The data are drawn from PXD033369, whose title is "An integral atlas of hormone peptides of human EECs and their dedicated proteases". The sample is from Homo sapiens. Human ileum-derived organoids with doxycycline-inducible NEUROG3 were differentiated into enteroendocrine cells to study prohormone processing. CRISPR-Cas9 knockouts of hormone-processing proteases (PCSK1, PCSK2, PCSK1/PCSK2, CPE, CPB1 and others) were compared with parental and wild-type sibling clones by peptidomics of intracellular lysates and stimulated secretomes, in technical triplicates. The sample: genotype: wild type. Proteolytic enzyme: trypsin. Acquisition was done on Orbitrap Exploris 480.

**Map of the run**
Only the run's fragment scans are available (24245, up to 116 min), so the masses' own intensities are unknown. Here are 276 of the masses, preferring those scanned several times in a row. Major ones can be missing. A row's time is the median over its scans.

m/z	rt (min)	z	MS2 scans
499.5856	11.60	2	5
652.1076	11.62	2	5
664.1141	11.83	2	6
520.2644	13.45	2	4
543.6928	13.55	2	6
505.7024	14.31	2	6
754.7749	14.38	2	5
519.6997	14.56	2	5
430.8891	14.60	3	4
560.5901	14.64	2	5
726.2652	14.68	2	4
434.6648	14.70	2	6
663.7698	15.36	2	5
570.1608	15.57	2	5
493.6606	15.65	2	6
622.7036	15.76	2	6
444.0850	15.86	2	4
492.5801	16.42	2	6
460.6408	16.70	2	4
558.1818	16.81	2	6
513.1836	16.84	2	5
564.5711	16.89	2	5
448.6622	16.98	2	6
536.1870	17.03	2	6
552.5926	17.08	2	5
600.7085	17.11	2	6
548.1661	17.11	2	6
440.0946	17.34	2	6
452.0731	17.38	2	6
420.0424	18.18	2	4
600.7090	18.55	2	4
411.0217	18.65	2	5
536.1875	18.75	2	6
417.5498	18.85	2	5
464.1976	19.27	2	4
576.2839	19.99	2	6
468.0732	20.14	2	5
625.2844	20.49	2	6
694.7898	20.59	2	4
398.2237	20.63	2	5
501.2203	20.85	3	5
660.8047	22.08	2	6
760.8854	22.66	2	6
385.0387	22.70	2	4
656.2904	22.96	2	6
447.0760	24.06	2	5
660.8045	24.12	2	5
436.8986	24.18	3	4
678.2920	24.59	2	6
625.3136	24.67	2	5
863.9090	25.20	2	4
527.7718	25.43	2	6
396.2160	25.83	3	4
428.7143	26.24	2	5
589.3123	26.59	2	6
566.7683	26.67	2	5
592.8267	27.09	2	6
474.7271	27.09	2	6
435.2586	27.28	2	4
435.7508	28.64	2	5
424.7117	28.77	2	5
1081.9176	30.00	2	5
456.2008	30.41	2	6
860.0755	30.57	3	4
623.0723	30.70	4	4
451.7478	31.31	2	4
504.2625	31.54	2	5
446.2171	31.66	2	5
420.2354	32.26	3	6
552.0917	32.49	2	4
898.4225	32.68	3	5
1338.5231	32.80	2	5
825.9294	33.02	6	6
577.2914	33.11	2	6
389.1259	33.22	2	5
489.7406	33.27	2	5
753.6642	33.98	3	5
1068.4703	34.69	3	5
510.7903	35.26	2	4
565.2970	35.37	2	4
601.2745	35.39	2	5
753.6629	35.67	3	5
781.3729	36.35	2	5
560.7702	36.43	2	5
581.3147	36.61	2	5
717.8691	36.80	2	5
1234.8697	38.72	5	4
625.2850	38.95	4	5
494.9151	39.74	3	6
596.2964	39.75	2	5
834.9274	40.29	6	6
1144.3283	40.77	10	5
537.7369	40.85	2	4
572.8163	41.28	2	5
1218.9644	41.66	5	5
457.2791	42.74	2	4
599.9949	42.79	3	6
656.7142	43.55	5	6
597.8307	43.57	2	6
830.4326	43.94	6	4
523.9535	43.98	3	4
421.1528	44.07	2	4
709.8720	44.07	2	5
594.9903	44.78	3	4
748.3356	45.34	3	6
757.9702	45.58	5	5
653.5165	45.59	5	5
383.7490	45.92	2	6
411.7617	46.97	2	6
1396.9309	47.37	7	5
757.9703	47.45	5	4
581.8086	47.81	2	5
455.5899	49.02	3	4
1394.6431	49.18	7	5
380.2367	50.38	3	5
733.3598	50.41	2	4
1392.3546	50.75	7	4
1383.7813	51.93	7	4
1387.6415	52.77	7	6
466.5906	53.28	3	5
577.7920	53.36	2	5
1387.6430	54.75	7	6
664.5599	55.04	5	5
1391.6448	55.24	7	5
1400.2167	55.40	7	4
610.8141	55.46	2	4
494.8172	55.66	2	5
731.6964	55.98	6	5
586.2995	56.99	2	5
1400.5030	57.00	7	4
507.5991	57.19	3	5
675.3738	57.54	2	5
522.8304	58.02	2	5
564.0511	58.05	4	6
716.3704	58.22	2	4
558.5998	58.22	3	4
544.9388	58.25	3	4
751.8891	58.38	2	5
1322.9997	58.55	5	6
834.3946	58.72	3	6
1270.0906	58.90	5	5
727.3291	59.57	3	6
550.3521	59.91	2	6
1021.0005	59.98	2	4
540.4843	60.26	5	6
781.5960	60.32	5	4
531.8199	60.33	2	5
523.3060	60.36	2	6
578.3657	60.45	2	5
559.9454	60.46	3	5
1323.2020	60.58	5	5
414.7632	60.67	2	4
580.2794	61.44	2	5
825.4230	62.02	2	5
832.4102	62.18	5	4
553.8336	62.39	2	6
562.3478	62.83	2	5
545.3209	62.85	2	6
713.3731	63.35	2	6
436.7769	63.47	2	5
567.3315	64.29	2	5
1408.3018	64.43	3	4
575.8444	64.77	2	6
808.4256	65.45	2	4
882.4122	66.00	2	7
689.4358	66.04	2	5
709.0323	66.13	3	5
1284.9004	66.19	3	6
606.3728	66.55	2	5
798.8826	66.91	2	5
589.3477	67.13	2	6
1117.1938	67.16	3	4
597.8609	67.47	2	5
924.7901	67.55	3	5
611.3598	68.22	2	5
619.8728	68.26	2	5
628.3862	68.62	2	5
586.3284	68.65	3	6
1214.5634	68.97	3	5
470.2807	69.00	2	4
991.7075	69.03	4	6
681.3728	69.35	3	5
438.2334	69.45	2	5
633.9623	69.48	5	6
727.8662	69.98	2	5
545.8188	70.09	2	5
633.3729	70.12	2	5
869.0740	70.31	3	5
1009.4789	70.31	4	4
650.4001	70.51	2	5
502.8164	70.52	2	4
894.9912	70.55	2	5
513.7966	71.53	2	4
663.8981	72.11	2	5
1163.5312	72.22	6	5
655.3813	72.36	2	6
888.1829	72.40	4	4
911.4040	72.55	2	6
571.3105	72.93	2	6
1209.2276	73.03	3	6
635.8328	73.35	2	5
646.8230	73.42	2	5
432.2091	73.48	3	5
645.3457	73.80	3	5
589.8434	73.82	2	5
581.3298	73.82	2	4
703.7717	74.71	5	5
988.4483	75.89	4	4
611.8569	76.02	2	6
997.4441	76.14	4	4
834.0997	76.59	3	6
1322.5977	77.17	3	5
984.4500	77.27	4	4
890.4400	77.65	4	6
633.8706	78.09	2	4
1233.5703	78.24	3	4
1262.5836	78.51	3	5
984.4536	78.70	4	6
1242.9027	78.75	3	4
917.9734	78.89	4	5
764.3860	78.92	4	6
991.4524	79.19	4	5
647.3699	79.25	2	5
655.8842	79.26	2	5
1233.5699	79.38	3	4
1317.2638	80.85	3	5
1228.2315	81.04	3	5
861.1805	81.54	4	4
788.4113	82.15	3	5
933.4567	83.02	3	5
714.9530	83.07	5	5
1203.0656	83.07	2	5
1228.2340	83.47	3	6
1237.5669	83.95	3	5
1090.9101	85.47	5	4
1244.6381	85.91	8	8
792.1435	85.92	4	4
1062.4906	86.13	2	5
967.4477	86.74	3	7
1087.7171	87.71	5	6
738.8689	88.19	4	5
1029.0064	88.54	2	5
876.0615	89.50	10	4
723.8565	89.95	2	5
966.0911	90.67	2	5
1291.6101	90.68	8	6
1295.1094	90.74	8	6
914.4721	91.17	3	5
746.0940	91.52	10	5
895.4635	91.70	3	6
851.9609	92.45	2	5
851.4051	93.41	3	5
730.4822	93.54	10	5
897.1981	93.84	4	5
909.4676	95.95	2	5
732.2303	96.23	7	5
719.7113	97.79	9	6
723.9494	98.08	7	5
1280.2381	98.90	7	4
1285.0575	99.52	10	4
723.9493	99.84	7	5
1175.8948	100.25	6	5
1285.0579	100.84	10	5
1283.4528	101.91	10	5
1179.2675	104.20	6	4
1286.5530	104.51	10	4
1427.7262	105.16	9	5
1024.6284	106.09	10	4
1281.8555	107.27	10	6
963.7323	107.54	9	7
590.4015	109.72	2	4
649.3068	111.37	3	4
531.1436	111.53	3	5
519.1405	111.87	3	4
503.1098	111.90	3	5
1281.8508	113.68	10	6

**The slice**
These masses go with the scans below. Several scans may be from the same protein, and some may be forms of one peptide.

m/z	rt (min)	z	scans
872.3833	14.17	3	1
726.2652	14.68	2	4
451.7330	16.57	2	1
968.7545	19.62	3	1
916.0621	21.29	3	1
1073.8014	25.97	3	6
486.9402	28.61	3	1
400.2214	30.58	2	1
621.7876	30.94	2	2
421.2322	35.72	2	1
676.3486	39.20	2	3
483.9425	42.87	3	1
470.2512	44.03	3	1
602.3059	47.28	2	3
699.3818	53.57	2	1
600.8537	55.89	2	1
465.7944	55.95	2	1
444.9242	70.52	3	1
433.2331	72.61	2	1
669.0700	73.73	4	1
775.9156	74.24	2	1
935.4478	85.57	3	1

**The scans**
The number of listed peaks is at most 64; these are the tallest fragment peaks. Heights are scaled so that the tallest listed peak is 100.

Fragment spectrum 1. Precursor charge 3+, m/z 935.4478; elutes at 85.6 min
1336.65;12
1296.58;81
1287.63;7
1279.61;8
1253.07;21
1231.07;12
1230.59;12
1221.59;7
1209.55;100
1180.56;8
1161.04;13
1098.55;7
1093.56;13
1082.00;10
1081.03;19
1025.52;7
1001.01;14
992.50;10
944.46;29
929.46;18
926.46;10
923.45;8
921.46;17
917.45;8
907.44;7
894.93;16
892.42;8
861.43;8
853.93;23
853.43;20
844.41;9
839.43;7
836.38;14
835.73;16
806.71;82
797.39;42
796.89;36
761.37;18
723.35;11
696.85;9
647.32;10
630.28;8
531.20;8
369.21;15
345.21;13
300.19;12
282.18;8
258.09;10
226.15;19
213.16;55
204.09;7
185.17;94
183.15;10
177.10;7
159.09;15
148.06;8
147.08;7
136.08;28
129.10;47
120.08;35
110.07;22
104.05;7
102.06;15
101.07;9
Peaks accounted for:
102.06  immonium E
104.05  immonium M
129.10  y1-H2O+
136.08  immonium Y
159.09  immonium W
185.17  a2+
213.16  b2+
258.09  int(PC(cam))
282.18  b3-H2O+
300.19  b3+
369.21  b4-H2O+
531.20  int(PC(cam)C(cam)I)
630.28  int(PC(cam)C(cam)IV)
844.41  y14++
894.93  y15++
921.46  y7+
929.46  parent-H2O+++
944.46  y16++
992.50  y8+
1001.01  y17++
1081.03  y18++
1093.56  y9+
1161.04  y19++
1209.55  y20++
1253.07  y21++
1279.61  y10+
1296.58  y22++
1336.65  y11+
Candidates:
- LVSSPC(cam)C(cam)IVTSTYGWTANMERIMK [99%]
From: Heat shock protein HSP 90-beta (HSP90AB1, P08238)

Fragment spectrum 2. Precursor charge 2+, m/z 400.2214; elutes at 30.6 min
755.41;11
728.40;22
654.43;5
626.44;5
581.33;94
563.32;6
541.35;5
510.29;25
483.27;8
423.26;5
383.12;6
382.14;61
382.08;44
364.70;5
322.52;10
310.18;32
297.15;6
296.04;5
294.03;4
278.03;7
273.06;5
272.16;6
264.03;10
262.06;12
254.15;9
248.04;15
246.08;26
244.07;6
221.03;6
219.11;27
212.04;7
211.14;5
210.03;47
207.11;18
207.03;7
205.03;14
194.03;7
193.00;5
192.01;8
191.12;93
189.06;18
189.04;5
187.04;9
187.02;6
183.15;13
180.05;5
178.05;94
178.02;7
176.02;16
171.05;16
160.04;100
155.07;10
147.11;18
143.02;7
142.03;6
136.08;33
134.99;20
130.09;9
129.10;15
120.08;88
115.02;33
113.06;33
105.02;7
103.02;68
Peaks accounted for:
120.08  immonium F
129.10  y1-H2O+
130.09  y1-NH3+
136.08  immonium Y
147.11  y1+
191.12  a2+
219.11  b2+
254.15  int(ASI-H2O)
272.16  int(ASI)
310.18  y2+
364.70  y6++
423.26  y3+
510.29  y4+
563.32  y5-H2O+
581.33  y5+
728.40  y6+
Candidates:
- AFASIYK [99%]
From: Transketolase (TKT, P29401)

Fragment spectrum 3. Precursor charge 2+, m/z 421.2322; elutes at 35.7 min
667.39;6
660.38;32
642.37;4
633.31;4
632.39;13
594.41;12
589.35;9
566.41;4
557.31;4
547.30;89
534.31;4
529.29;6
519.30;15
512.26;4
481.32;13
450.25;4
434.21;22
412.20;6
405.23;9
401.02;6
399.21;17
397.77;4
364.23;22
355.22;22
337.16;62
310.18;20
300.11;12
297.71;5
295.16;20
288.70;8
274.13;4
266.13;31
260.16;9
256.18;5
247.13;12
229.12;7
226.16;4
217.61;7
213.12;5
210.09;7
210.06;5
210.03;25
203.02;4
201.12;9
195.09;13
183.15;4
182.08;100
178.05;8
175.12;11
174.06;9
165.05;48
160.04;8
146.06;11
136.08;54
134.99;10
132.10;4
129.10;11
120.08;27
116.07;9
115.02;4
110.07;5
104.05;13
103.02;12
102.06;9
Peaks accounted for:
110.07  immonium H
136.08  immonium Y
182.08  y1+
195.09  b2+
217.61  b5++
266.13  b3+
295.16  y2+
337.16  b4+
434.21  b5+
519.30  a6+
529.29  b6-H2O+
547.30  b6+
632.39  a7+
642.37  b7-H2O+
660.38  b7+
Candidates:
- GHAAPILY [99%]
From: Transketolase (TKT, P29401) (or a close relative)

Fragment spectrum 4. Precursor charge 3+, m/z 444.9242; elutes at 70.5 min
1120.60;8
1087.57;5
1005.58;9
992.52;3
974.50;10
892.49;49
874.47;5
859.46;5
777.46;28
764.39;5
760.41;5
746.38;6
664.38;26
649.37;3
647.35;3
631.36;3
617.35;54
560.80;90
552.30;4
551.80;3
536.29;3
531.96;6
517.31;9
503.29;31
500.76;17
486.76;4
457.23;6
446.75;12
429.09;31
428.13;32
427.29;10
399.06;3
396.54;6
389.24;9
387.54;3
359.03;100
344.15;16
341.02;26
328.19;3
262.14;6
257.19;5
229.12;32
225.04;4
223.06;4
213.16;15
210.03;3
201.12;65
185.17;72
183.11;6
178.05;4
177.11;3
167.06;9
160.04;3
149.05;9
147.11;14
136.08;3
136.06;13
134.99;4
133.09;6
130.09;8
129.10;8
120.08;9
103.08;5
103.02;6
Peaks accounted for:
120.08  immonium F
129.10  y1-H2O+
130.09  y1-NH3+
147.11  y1+
185.17  a2+
201.12  int(LD-CO)
213.16  b2+
229.12  int(LD)
262.14  y2+
328.19  b3+
344.15  int(DLD)
389.24  y6++
446.75  y7++
457.23  int(LDLD)
503.29  y8++
517.31  y4+
551.80  y9-H2O++
552.30  y9-H2O++ isotope
560.80  y9++
617.35  y10++
647.35  y5-NH3+
664.38  y5+
777.46  y6+
874.47  y7-H2O+
892.49  y7+
1005.58  y8+
1120.60  y9+
Candidates:
- VLDLDLFRVDK [99%]
From: Serine--tRNA ligase, cytoplasmic (SARS1, P49591)

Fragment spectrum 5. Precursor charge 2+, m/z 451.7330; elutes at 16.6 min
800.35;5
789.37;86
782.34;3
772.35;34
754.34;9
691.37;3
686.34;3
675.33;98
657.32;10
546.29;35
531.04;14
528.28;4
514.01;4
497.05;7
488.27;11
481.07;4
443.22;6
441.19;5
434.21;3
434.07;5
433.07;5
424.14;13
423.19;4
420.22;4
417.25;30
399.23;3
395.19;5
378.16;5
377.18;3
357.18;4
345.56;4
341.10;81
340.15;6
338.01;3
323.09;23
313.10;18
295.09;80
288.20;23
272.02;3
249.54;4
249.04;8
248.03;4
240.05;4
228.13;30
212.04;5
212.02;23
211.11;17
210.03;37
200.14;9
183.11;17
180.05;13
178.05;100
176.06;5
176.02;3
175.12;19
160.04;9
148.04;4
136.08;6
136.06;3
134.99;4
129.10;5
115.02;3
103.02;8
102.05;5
Peaks accounted for:
102.05  immonium E
175.12  y1+
200.14  a2+
211.11  b2-NH3+
228.13  b2+
288.20  y2+
340.15  b3-NH3+
357.18  b3+
395.19  y6++
399.23  y3-H2O+
417.25  y3+
443.22  parent-NH3++
528.28  y4-H2O+
546.29  y4+
657.32  y5-H2O+
675.33  y5+
772.35  y6-NH3+
789.37  y6+
Candidates:
- LNEEEIR [99%]
From: Syntenin-1 (SDCBP, O00560)

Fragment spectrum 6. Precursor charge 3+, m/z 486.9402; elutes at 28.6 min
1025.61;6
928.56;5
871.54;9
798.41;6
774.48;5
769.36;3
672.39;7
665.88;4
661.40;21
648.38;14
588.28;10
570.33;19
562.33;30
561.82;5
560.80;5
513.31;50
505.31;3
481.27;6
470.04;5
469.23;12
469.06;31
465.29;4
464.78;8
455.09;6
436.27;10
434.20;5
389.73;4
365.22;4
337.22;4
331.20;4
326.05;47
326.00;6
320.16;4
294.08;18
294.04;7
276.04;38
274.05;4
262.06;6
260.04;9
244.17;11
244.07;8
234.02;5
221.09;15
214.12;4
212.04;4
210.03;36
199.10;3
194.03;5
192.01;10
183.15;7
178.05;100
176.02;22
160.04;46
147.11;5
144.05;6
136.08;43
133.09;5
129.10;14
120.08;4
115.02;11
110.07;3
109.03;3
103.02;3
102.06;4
Peaks accounted for:
129.10  y1-H2O+
136.08  immonium Y
147.11  y1+
221.09  b2+
320.16  b3+
331.20  y6++
365.22  int(PGPI)
436.27  y8++
464.78  y9++
505.31  y4+
513.31  y10++
561.82  y11-NH3++
562.33  y5+
570.33  y11++
588.28  b6+
648.38  y13++
661.40  y6+
774.48  y7+
798.41  b8+
871.54  y8+
928.56  y9+
1025.61  y10+
Candidates:
- YGVNPGPIVGTTRK [99%]
From: Lamina-associated polypeptide 2, isoforms beta/gamma (TMPO, P42167)

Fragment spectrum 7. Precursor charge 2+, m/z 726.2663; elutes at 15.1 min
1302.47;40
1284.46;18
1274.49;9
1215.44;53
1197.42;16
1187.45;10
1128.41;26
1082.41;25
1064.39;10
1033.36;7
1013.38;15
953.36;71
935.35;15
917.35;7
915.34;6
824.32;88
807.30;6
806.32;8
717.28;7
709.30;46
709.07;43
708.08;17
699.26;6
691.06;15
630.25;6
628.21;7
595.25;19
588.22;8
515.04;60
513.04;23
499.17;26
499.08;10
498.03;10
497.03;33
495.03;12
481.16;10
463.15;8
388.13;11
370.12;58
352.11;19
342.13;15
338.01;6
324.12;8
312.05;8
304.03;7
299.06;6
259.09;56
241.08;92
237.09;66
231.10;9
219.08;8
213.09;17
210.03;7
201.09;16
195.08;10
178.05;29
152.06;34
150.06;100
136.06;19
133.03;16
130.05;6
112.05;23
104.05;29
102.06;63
Peaks accounted for:
102.06  a1+
231.10  a2+
241.08  b2-H2O+
259.09  b2+
370.12  b3-H2O+
388.13  b3+
499.17  b4-H2O+
588.22  y9-H2O++
628.21  b5-H2O+
806.32  y6+
917.35  y7-H2O+
935.35  y7+
1064.39  y8+
Candidates:
- EEEEEEEDEER [90%]
From: Sarcoplasmic reticulum histidine-rich calcium-binding protein (HRC, P23327)

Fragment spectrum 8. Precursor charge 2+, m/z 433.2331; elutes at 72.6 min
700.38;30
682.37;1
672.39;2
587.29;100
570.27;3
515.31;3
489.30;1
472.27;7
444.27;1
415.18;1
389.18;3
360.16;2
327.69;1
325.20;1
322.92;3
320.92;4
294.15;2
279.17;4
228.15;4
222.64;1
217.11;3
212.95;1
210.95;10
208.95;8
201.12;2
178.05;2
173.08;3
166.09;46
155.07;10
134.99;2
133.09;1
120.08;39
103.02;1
Peaks accounted for:
120.08  immonium F
166.09  y1+
228.15  b2+
279.17  y2+
294.15  b5++
325.20  b3+
360.16  int(PFD)
444.27  a4+
472.27  b4+
570.27  b5-NH3+
587.29  b5+
672.39  a6+
682.37  b6-H2O+
700.38  b6+
Candidates:
- RAPFDLF [98%]
From: Heat shock protein HSP 90-beta (HSP90AB1, P08238) (or a close relative)

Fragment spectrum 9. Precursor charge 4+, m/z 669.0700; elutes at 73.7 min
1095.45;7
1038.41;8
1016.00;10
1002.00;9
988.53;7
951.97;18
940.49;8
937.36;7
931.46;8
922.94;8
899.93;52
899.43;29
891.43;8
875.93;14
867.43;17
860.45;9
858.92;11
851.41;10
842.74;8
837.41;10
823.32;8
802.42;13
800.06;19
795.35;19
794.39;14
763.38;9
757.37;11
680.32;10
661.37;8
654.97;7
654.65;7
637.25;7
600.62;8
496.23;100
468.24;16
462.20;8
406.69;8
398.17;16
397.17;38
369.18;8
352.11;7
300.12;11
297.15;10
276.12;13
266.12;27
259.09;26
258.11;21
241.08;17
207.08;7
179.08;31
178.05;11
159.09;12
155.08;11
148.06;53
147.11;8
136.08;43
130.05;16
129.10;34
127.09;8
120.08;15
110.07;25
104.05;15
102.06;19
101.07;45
Peaks accounted for:
101.07  a2+
102.06  immonium E
104.05  immonium M
110.07  immonium H
130.05  y1-H2O+
148.06  y1+
258.11  y2-H2O+
259.09  y2-NH3+
266.12  b3+
276.12  y2+
297.15  b6++
300.12  int(PSD)
397.17  b4+
398.17  b8++
462.20  b9++
468.24  a5+
496.23  b5+
680.32  b7+
757.37  b21+++
795.35  b8+
800.06  b22+++
842.74  b23+++
867.43  y15-NH3++
875.93  y15++
931.46  y16-NH3++
1095.45  b11+
Candidates:
- AGHMVPSDQGDMALKMMRLVTQQE [90%]
From: Retinoid-inducible serine carboxypeptidase (SCPEP1, Q9HB40)

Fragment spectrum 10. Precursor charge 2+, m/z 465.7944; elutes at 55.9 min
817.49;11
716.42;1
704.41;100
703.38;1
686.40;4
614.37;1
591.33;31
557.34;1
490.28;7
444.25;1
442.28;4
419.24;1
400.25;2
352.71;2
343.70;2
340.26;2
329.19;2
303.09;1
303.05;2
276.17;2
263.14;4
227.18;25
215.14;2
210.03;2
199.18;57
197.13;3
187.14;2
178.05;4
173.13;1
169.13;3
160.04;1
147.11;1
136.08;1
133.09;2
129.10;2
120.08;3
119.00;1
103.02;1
Peaks accounted for:
120.08  immonium F
187.14  int(LT-CO)
197.13  int(LT-H2O)
199.18  a2+
215.14  int(LT)
227.18  b2+
263.14  y2+
329.19  int(TAR)
340.26  b3+
343.70  y6-H2O++
352.71  y6++
400.25  y7-H2O++
419.24  y3+
442.28  int(LTAR)
490.28  y4+
591.33  y5+
686.40  y6-H2O+
704.41  y6+
817.49  y7+
Candidates:
- IILTARPF [99%]
From: Neutral alpha-glucosidase AB (GANAB, Q14697)

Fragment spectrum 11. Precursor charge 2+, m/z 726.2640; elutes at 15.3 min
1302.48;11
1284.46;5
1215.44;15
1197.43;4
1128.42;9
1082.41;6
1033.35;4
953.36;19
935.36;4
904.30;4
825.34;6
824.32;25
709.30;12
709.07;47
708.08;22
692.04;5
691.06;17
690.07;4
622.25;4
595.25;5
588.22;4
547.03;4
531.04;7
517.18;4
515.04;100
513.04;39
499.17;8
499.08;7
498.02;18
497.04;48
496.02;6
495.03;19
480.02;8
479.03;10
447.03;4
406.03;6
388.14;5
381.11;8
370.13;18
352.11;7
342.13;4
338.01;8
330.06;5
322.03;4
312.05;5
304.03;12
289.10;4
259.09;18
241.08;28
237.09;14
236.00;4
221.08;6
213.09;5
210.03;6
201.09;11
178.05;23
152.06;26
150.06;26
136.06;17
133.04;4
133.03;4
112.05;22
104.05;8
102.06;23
The same precursor as scan 7 and at about the same time. The peaks in common include scan 7's b2+, b3+ and y7+.
Peaks accounted for:
102.06  a1+
241.08  b2-H2O+
259.09  b2+
370.13  b3-H2O+
388.14  b3+
499.17  b4-H2O+
517.18  b4+
588.22  y9-H2O++
904.30  b7+
935.36  y7+
Candidates:
- EEEEEEEDEER [90%]
From: Sarcoplasmic reticulum histidine-rich calcium-binding protein (HRC, P23327)

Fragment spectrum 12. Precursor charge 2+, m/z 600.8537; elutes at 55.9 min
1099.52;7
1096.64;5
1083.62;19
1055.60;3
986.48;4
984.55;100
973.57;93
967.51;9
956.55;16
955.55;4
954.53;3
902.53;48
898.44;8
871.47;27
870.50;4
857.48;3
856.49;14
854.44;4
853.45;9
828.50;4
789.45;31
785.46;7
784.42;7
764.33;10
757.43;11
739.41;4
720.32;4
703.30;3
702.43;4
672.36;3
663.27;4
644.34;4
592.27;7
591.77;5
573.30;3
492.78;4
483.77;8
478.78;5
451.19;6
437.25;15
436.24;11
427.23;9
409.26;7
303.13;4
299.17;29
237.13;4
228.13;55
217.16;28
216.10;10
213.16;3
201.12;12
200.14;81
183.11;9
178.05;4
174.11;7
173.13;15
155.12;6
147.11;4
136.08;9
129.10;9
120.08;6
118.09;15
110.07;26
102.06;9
Peaks accounted for:
102.06  immonium E
118.09  y1+
173.13  int(LS-CO)
183.11  int(LS-H2O)
200.14  a2+
201.12  int(LS)
213.16  int(LV)
217.16  y2+
228.13  b2+
299.17  b3+
427.23  b8-H2O++
436.24  b8++
478.78  y9-NH3++
483.77  b9-H2O++
492.78  b9++
789.45  y7+
853.45  b8-H2O+
854.44  b8-NH3+
871.47  b8+
902.53  y8+
955.55  y9-H2O+
956.55  a9+
973.57  y9+
984.55  b9+
1083.62  b10+
Candidates:
- NLALSRESLVV [99%]
From: Lipolysis-stimulated lipoprotein receptor (LSR, Q86X29)

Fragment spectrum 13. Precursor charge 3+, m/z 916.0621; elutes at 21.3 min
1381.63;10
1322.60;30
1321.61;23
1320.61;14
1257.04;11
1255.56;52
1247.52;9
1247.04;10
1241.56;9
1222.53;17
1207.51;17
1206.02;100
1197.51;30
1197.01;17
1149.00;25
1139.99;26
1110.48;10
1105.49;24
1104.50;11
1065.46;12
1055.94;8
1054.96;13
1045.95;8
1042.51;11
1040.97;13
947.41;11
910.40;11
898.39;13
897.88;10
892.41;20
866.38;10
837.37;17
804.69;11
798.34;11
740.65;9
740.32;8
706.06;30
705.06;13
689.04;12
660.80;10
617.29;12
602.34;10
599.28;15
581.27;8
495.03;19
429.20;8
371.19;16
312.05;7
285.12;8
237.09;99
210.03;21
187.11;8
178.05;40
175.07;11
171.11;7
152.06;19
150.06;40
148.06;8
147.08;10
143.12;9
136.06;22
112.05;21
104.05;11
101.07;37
Peaks accounted for:
101.07  immonium Q
104.05  immonium M
147.08  a2+
150.06  y1+
175.07  b2+
187.11  int(VS)
237.09  y2+
285.12  b3-H2O+
599.28  b7-H2O+
617.29  b7+
910.40  parent-NH3+++
1040.97  b20++
1065.46  y19++
1105.49  b21++
1139.99  b22-H2O++
1149.00  b22++
1197.01  b23-H2O++
1197.51  b23-NH3++
1206.02  b23++
1222.53  y23++
1247.04  b24-NH3++
1255.56  b24++
1381.63  b14+
Candidates:
- SSQGGSLPSEEKGHPQEESEESNVSM [90%]
From: Secretogranin-1 (CHGB, P05060)

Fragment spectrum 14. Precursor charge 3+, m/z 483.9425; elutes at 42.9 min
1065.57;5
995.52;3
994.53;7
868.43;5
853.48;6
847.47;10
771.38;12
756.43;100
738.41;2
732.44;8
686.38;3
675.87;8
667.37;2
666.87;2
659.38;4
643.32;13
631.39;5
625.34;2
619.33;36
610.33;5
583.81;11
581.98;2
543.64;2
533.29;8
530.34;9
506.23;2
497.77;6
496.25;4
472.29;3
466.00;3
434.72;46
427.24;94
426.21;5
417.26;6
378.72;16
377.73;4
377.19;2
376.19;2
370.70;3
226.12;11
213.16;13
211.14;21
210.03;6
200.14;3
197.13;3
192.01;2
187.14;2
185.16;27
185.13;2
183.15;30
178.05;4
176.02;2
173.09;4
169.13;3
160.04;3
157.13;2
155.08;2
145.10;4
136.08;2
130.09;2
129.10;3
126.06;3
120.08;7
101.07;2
Peaks accounted for:
120.08  immonium F
129.10  y1-H2O+
130.09  y1-NH3+
185.16  a2+
213.16  b2+
417.26  y4+
497.77  y9++
530.34  y5+
533.29  y10++
583.81  y11++
610.33  y12-H2O++
619.33  y12++
631.39  y6+
666.87  y13-H2O++
667.37  y13-H2O++ isotope
675.87  y13++
732.44  y7+
847.47  y8+
994.53  y9+
1065.57  y10+
Candidates:
- VLATAFDTTLGGRK [99%]
From: Heat shock 70 kDa protein 4 (HSPA4, P34932)

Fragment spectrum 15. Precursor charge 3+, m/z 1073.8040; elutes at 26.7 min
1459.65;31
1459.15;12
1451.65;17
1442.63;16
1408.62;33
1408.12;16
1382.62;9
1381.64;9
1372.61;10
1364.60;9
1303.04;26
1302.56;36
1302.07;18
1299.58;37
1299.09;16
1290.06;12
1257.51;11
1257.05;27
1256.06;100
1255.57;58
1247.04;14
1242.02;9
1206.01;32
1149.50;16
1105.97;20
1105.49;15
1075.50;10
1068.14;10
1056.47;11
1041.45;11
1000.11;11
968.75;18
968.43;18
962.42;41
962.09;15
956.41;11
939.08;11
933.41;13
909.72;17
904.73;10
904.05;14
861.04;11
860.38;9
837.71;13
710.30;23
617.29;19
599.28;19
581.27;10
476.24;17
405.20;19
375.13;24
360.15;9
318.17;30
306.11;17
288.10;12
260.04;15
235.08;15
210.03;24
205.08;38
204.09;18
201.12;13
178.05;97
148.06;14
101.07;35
Relative to scan 13, this peptide measures about 473.23 Da heavier. Shared peaks include scan 13's b7+, b14+, b21++, b23++ and b24++. Shifted by that mass, divided by the ion's charge: scan 13's y2+ to 710.30 (y7+ here), y19++ to 1302.07 (y24++ here), y23++ to 1459.15 (y28++ here).
Peaks accounted for:
101.07  immonium Q
148.06  y1+
205.08  y2+
288.10  int(SM(ox)A-H2O)
306.11  int(SM(ox)A)
318.17  y3+
360.15  b4+
405.20  y4+
476.24  y5+
599.28  b7-H2O+
617.29  b7+
710.30  y7+
1041.45  b11-H2O+
1068.14  parent-NH3+++
1075.50  y11-CH4SO+
1105.49  b21++
1206.01  b23++
1247.04  b24-NH3++
1255.57  b24++
1256.06  b24++ isotope
1290.06  b25-H2O++
1302.07  y24++
1302.56  y24++ isotope
1364.60  b14-NH3+
1372.61  b26++
1381.64  b14+
1408.12  b27++
1408.62  b27++ isotope
1442.63  b28-H2O++
1459.15  y28++
1459.65  y28++ isotope
Candidates:
- SSQGGSLPSEEKGHPQEESEESNVSM(ox)ASLGE [90%]
From: Secretogranin-1 (CHGB, P05060)

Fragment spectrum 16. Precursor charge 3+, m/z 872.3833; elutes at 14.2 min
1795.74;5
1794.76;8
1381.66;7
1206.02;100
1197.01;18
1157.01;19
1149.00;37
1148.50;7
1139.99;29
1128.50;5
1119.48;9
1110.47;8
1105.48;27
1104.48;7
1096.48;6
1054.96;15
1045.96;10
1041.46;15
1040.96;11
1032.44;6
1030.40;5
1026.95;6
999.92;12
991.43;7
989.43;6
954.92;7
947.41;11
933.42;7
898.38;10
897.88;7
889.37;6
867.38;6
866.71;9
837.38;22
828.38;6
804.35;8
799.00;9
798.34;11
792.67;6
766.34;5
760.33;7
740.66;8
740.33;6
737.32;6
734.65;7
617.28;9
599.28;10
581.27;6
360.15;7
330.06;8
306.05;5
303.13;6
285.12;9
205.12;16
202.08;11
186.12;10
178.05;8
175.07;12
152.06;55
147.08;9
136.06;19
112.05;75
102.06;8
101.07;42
Relative to scan 13, the neutral mass is about 131.04 Da lighter. Recurring here: scan 13's b2+, b20++, b21++, b22++ and b23++. Shifted by that mass, divided by the ion's charge: that scan's y23++ to 1157.01 (y22++ here).
Peaks accounted for:
101.07  immonium Q
102.06  immonium E
147.08  a2+
175.07  b2+
186.12  int(KG)
202.08  int(SN)
205.12  y2+
285.12  b3-H2O+
303.13  b3+
360.15  b4+
599.28  b7-H2O+
866.71  parent-NH3+++
991.43  y18-NH3++
1032.44  b20-NH3++
1040.96  b20++
1041.46  b20++ isotope
1096.48  b21-H2O++
1105.48  b21++
1128.50  y21++
1139.99  b22-H2O++
1148.50  y22-NH3++
1149.00  b22++
1157.01  y22++
1197.01  b23-H2O++
1206.02  b23++
Candidates:
- SSQGGSLPSEEKGHPQEESEESNVS [90%]
From: Secretogranin-1 (CHGB, P05060)

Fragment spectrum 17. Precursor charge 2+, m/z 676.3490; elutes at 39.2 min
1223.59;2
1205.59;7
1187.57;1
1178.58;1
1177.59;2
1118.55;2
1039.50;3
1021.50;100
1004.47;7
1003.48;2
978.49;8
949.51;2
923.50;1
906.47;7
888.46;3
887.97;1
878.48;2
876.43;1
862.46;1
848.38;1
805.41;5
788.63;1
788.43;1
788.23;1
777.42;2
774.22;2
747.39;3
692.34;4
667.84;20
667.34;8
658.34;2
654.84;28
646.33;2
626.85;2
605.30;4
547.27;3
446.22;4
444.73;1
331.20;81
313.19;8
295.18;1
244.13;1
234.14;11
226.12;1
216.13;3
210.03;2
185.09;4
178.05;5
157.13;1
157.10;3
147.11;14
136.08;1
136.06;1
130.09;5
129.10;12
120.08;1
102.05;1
Peaks accounted for:
102.05  immonium E
129.10  y1-H2O+
130.09  y1-NH3+
147.11  y1+
157.10  int(PS-CO)
185.09  int(PS)
216.13  y2-H2O+
226.12  b2-NH3+
234.14  y2+
313.19  y3-H2O+
331.20  y3+
444.73  b8-H2O++
446.22  y4+
667.34  parent-H2O++
667.84  parent-NH3++
777.42  b7+
878.48  a8+
888.46  b8-H2O+
906.47  b8+
978.49  y9-NH3+
1003.48  b9-H2O+
1004.47  b9-NH3+
1021.50  b9+
1118.55  b10+
1177.59  a11+
1187.57  b11-H2O+
1205.59  b11+
1223.59  y11+
Candidates:
- KNNHIVAEDPSK [99%]
From: Chromodomain-helicase-DNA-binding protein 7 (CHD7, Q9P2D1)

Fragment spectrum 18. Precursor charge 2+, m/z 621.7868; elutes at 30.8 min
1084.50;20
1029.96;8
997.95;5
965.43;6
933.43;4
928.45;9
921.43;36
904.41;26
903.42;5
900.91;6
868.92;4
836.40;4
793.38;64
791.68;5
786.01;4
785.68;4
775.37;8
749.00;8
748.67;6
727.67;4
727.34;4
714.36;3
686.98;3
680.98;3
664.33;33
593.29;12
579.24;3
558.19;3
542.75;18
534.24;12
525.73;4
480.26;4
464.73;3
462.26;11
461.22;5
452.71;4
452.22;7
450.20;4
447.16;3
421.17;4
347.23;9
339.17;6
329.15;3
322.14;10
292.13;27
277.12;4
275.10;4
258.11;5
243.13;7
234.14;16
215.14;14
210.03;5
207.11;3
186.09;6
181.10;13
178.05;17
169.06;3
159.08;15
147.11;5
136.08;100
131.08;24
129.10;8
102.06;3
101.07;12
Peaks accounted for:
101.07  immonium Q
102.06  immonium E
129.10  y1-H2O+
131.08  a2+
136.08  immonium Y
147.11  y1+
159.08  b2+
234.14  y2+
258.11  int(QE)
292.13  int(YQ)
322.14  b3+
329.15  int(QEA)
347.23  y3+
421.17  int(YQE)
447.16  int(EAMD)
450.20  b4+
452.22  y8-H2O++
461.22  y8++
462.26  y4+
534.24  y9-NH3++
542.75  y9++
579.24  b5+
593.29  y5+
664.33  y6+
775.37  y7-H2O+
793.38  y7+
903.42  y8-H2O+
904.41  y8-NH3+
921.43  y8+
1084.50  y9+
Candidates:
- SAYQEAMDISK [99%]
From: 14-3-3 protein sigma (SFN, P31947)

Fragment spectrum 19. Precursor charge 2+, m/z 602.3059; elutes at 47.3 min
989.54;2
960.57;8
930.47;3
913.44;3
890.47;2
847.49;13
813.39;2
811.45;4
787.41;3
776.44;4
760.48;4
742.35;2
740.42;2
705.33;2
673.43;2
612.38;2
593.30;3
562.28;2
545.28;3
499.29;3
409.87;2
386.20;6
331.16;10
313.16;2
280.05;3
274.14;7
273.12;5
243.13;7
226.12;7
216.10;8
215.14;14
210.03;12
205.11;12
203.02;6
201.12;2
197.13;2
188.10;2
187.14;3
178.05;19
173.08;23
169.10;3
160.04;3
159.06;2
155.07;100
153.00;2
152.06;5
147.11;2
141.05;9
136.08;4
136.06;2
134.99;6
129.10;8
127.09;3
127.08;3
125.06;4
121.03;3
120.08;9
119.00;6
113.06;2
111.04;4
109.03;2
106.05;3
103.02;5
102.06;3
Peaks accounted for:
106.05  y1+
188.10  a2+
216.10  b2+
273.12  b3+
274.14  y3+
313.16  y4-H2O+
331.16  y4+
386.20  b4+
499.29  b5+
593.30  parent-H2O++
705.33  y7+
742.35  b7-H2O+
913.44  b9-NH3+
930.47  b9+
Candidates:
- NTGIIC(cam)TIGPAS [90%]
From: Pyruvate kinase PKM (PKM, P14618)

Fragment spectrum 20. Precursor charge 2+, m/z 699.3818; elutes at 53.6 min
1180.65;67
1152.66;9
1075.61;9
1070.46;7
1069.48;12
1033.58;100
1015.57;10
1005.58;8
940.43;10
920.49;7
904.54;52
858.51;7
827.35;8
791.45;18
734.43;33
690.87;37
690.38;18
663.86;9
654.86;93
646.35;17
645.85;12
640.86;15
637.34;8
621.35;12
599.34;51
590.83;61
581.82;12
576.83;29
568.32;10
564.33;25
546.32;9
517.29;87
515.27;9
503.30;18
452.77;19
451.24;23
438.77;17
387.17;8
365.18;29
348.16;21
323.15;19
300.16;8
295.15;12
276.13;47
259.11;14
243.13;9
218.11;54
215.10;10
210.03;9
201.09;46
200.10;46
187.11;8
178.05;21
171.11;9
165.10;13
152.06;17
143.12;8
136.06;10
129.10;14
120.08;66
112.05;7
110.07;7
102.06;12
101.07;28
Peaks accounted for:
101.07  a2+
102.06  immonium E
110.07  immonium H
120.08  immonium F
143.12  int(LG-CO)
171.11  int(LG)
200.10  y2-H2O+
201.09  y2-NH3+
218.11  y2+
243.13  int(LE)
276.13  int(FQ)
295.15  a4+
300.16  int(GLE)
323.15  b4+
348.16  y3-NH3+
365.18  y3+
451.24  b5+
452.77  b10++
517.29  b11++
564.33  b6+
581.82  b12-H2O++
590.83  b12++
621.35  b7+
645.85  b13-H2O++
646.35  b13-NH3++
654.86  b13++
663.86  y13++
690.38  parent-H2O++
690.87  parent-NH3++
734.43  b8+
791.45  b9+
904.54  b10+
1005.58  a11+
1015.57  b11-H2O+
1033.58  b11+
1075.61  y10+
1152.66  a12+
1180.65  b12+
Candidates:
- AGGHKLGLGLEFQA [99%]
From: Non-selective voltage-gated ion channel VDAC1 (VDAC1, P21796)

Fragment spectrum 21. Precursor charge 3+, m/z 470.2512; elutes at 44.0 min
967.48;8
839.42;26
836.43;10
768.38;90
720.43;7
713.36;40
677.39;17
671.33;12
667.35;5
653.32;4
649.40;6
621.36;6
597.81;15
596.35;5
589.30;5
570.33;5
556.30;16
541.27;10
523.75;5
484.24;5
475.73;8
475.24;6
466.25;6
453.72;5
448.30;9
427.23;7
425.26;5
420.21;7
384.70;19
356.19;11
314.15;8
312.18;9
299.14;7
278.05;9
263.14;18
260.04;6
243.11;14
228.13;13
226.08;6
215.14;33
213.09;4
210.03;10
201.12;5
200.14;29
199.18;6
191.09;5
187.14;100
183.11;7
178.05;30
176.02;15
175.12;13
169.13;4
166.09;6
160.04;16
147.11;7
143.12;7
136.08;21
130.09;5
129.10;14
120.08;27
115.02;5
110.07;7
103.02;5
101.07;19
Peaks accounted for:
101.07  immonium Q
110.07  immonium H
175.12  y1+
187.14  a2+
200.14  int(LN-CO)
213.09  int(PD)
215.14  b2+
228.13  int(LN)
243.11  int(NQ)
312.18  y2+
314.15  int(NQA)
356.19  int(LNQ)
384.70  y6++
420.21  y7++
425.26  y3+
427.23  int(LNQA)
475.24  y8-H2O++
475.73  y8-NH3++
484.24  y8++
541.27  y9++
556.30  y4+
570.33  b5+
589.30  y10-NH3++
597.81  y10++
653.32  y5-H2O+
671.33  y5+
768.38  y6+
839.42  y7+
967.48  y8+
Candidates:
- TLLNQAPDMLHR [99%]
From: Ras GTPase-activating protein-binding protein 1 (G3BP1, Q13283)

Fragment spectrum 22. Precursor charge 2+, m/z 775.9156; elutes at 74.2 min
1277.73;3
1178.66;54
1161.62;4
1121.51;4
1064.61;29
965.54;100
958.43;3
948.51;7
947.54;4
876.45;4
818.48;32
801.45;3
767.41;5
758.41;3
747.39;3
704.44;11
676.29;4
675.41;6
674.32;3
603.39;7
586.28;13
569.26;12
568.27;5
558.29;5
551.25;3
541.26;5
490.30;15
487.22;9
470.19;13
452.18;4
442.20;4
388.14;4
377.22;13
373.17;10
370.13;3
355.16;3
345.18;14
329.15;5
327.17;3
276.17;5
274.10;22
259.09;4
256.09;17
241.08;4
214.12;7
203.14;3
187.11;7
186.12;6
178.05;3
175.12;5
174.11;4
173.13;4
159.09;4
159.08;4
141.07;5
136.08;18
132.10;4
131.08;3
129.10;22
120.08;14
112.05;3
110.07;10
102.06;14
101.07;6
Peaks accounted for:
120.08  immonium F
131.08  a2+
141.07  b2-H2O+
159.08  b2+
175.12  y1+
186.12  int(VN-CO)
214.12  int(VN)
256.09  b3-H2O+
274.10  b3+
276.17  y2+
329.15  int(DVN)
345.18  a4+
355.16  b4-H2O+
373.17  b4+
377.22  y3+
470.19  b5-NH3+
487.22  b5+
490.30  y4+
558.29  a6+
568.27  b6-H2O+
569.26  b6-NH3+
586.28  b6+
603.39  y5+
704.44  y6+
767.41  parent-NH3++
801.45  y7-NH3+
818.48  y7+
947.54  y8-H2O+
948.51  y8-NH3+
965.54  y8+
1064.61  y9+
1161.62  y10-NH3+
1178.66  y10+
1277.73  y11+
Candidates:
- GTDVNVFNTILTTR [99%]
From: Annexin A1 (ANXA1, P04083)

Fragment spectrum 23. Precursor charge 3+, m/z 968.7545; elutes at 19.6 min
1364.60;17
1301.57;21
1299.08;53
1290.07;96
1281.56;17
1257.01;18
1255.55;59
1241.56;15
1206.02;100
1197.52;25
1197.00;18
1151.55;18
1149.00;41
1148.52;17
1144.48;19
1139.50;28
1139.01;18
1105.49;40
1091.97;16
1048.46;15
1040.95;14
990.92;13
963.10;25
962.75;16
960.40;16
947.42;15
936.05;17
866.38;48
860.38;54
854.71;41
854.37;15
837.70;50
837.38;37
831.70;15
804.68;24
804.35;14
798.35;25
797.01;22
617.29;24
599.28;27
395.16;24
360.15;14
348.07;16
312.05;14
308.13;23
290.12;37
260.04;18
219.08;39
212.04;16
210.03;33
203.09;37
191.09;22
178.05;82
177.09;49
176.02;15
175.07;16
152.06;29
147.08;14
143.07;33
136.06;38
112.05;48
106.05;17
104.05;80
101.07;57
Against scan 13, the neutral mass is about 158.08 Da heavier. Recurring here: that scan's b2+, b7+, b20++, b21++, b22++, b23++ and b24++. Moved by the same mass, divided by the ion's charge: scan 13's y1+ to 308.13 (y3+ here), y2+ to 395.16 (y4+ here), y19++ to 1144.48 (y21++ here), y23++ to 1301.57 (y25++ here).
Peaks accounted for:
101.07  immonium Q
104.05  immonium M
106.05  y1+
147.08  a2+
175.07  b2+
177.09  y2+
191.09  int(SM-CO)
203.09  int(MA)
219.08  int(SM)
290.12  y3-H2O+
308.13  y3+
360.15  b4+
395.16  y4+
599.28  b7-H2O+
617.29  b7+
962.75  parent-H2O+++
1040.95  b20++
1105.49  b21++
1144.48  y21++
1149.00  b22++
1197.00  b23-H2O++
1197.52  b23-NH3++
1206.02  b23++
1255.55  b24++
1290.07  b25-H2O++
1299.08  b25++
1301.57  y25++
1364.60  b26++
Candidates:
- SSQGGSLPSEEKGHPQEESEESNVSMAS [90%]
From: Secretogranin-1 (CHGB, P05060)

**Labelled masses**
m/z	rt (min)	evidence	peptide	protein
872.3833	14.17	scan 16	SSQGGSLPSEEKGHPQEESEESNVS	CHGB
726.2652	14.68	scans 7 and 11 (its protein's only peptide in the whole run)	EEEEEEEDEER	HRC (rests on one peptide)
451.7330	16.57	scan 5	LNEEEIR	SDCBP
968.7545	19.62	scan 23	SSQGGSLPSEEKGHPQEESEESNVSMAS	CHGB
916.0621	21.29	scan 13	SSQGGSLPSEEKGHPQEESEESNVSM	CHGB
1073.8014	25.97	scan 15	SSQGGSLPSEEKGHPQEESEESNVSM(ox)ASLGE	CHGB
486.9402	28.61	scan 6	YGVNPGPIVGTTRK	TMPO
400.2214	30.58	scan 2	AFASIYK	TKT
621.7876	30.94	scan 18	SAYQEAMDISK	SFN
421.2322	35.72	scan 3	GHAAPILY	TKT (or a close relative)
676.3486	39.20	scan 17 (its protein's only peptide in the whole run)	KNNHIVAEDPSK	CHD7 (rests on one peptide)
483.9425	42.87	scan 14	VLATAFDTTLGGRK	HSPA4
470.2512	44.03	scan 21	TLLNQAPDMLHR	G3BP1
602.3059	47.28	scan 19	NTGIIC(cam)TIGPAS	PKM
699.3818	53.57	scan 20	AGGHKLGLGLEFQA	VDAC1
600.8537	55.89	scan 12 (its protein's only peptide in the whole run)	NLALSRESLVV	LSR (rests on one peptide)
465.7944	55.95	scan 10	IILTARPF	GANAB
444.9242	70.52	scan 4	VLDLDLFRVDK	SARS1
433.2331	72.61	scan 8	RAPFDLF	HSP90AB1 (or a close relative)
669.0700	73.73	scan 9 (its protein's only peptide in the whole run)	AGHMVPSDQGDMALKMMRLVTQQE	SCPEP1 (rests on one peptide)
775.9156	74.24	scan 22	GTDVNVFNTILTTR	ANXA1
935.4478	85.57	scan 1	LVSSPC(cam)C(cam)IVTSTYGWTANMERIMK	HSP90AB1

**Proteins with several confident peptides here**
- Scans 1 and 8: 2 peptides of Heat shock protein HSP 90-beta (HSP90AB1, P08238). These scans cover residues 338-344 and 584-607 of its 724 residues. 1 of the peptides could also come from a close relative.
- Scans 2 and 3: 2 peptides of Transketolase (TKT, P29401). These scans cover residues 76-83 and 168-174 of its 623 residues. 1 of the peptides could also come from a close relative.
- Scans 13, 15, 16 and 23: 4 peptides of Secretogranin-1 (CHGB, P05060). These scans cover residues 293-323 of its 677 residues.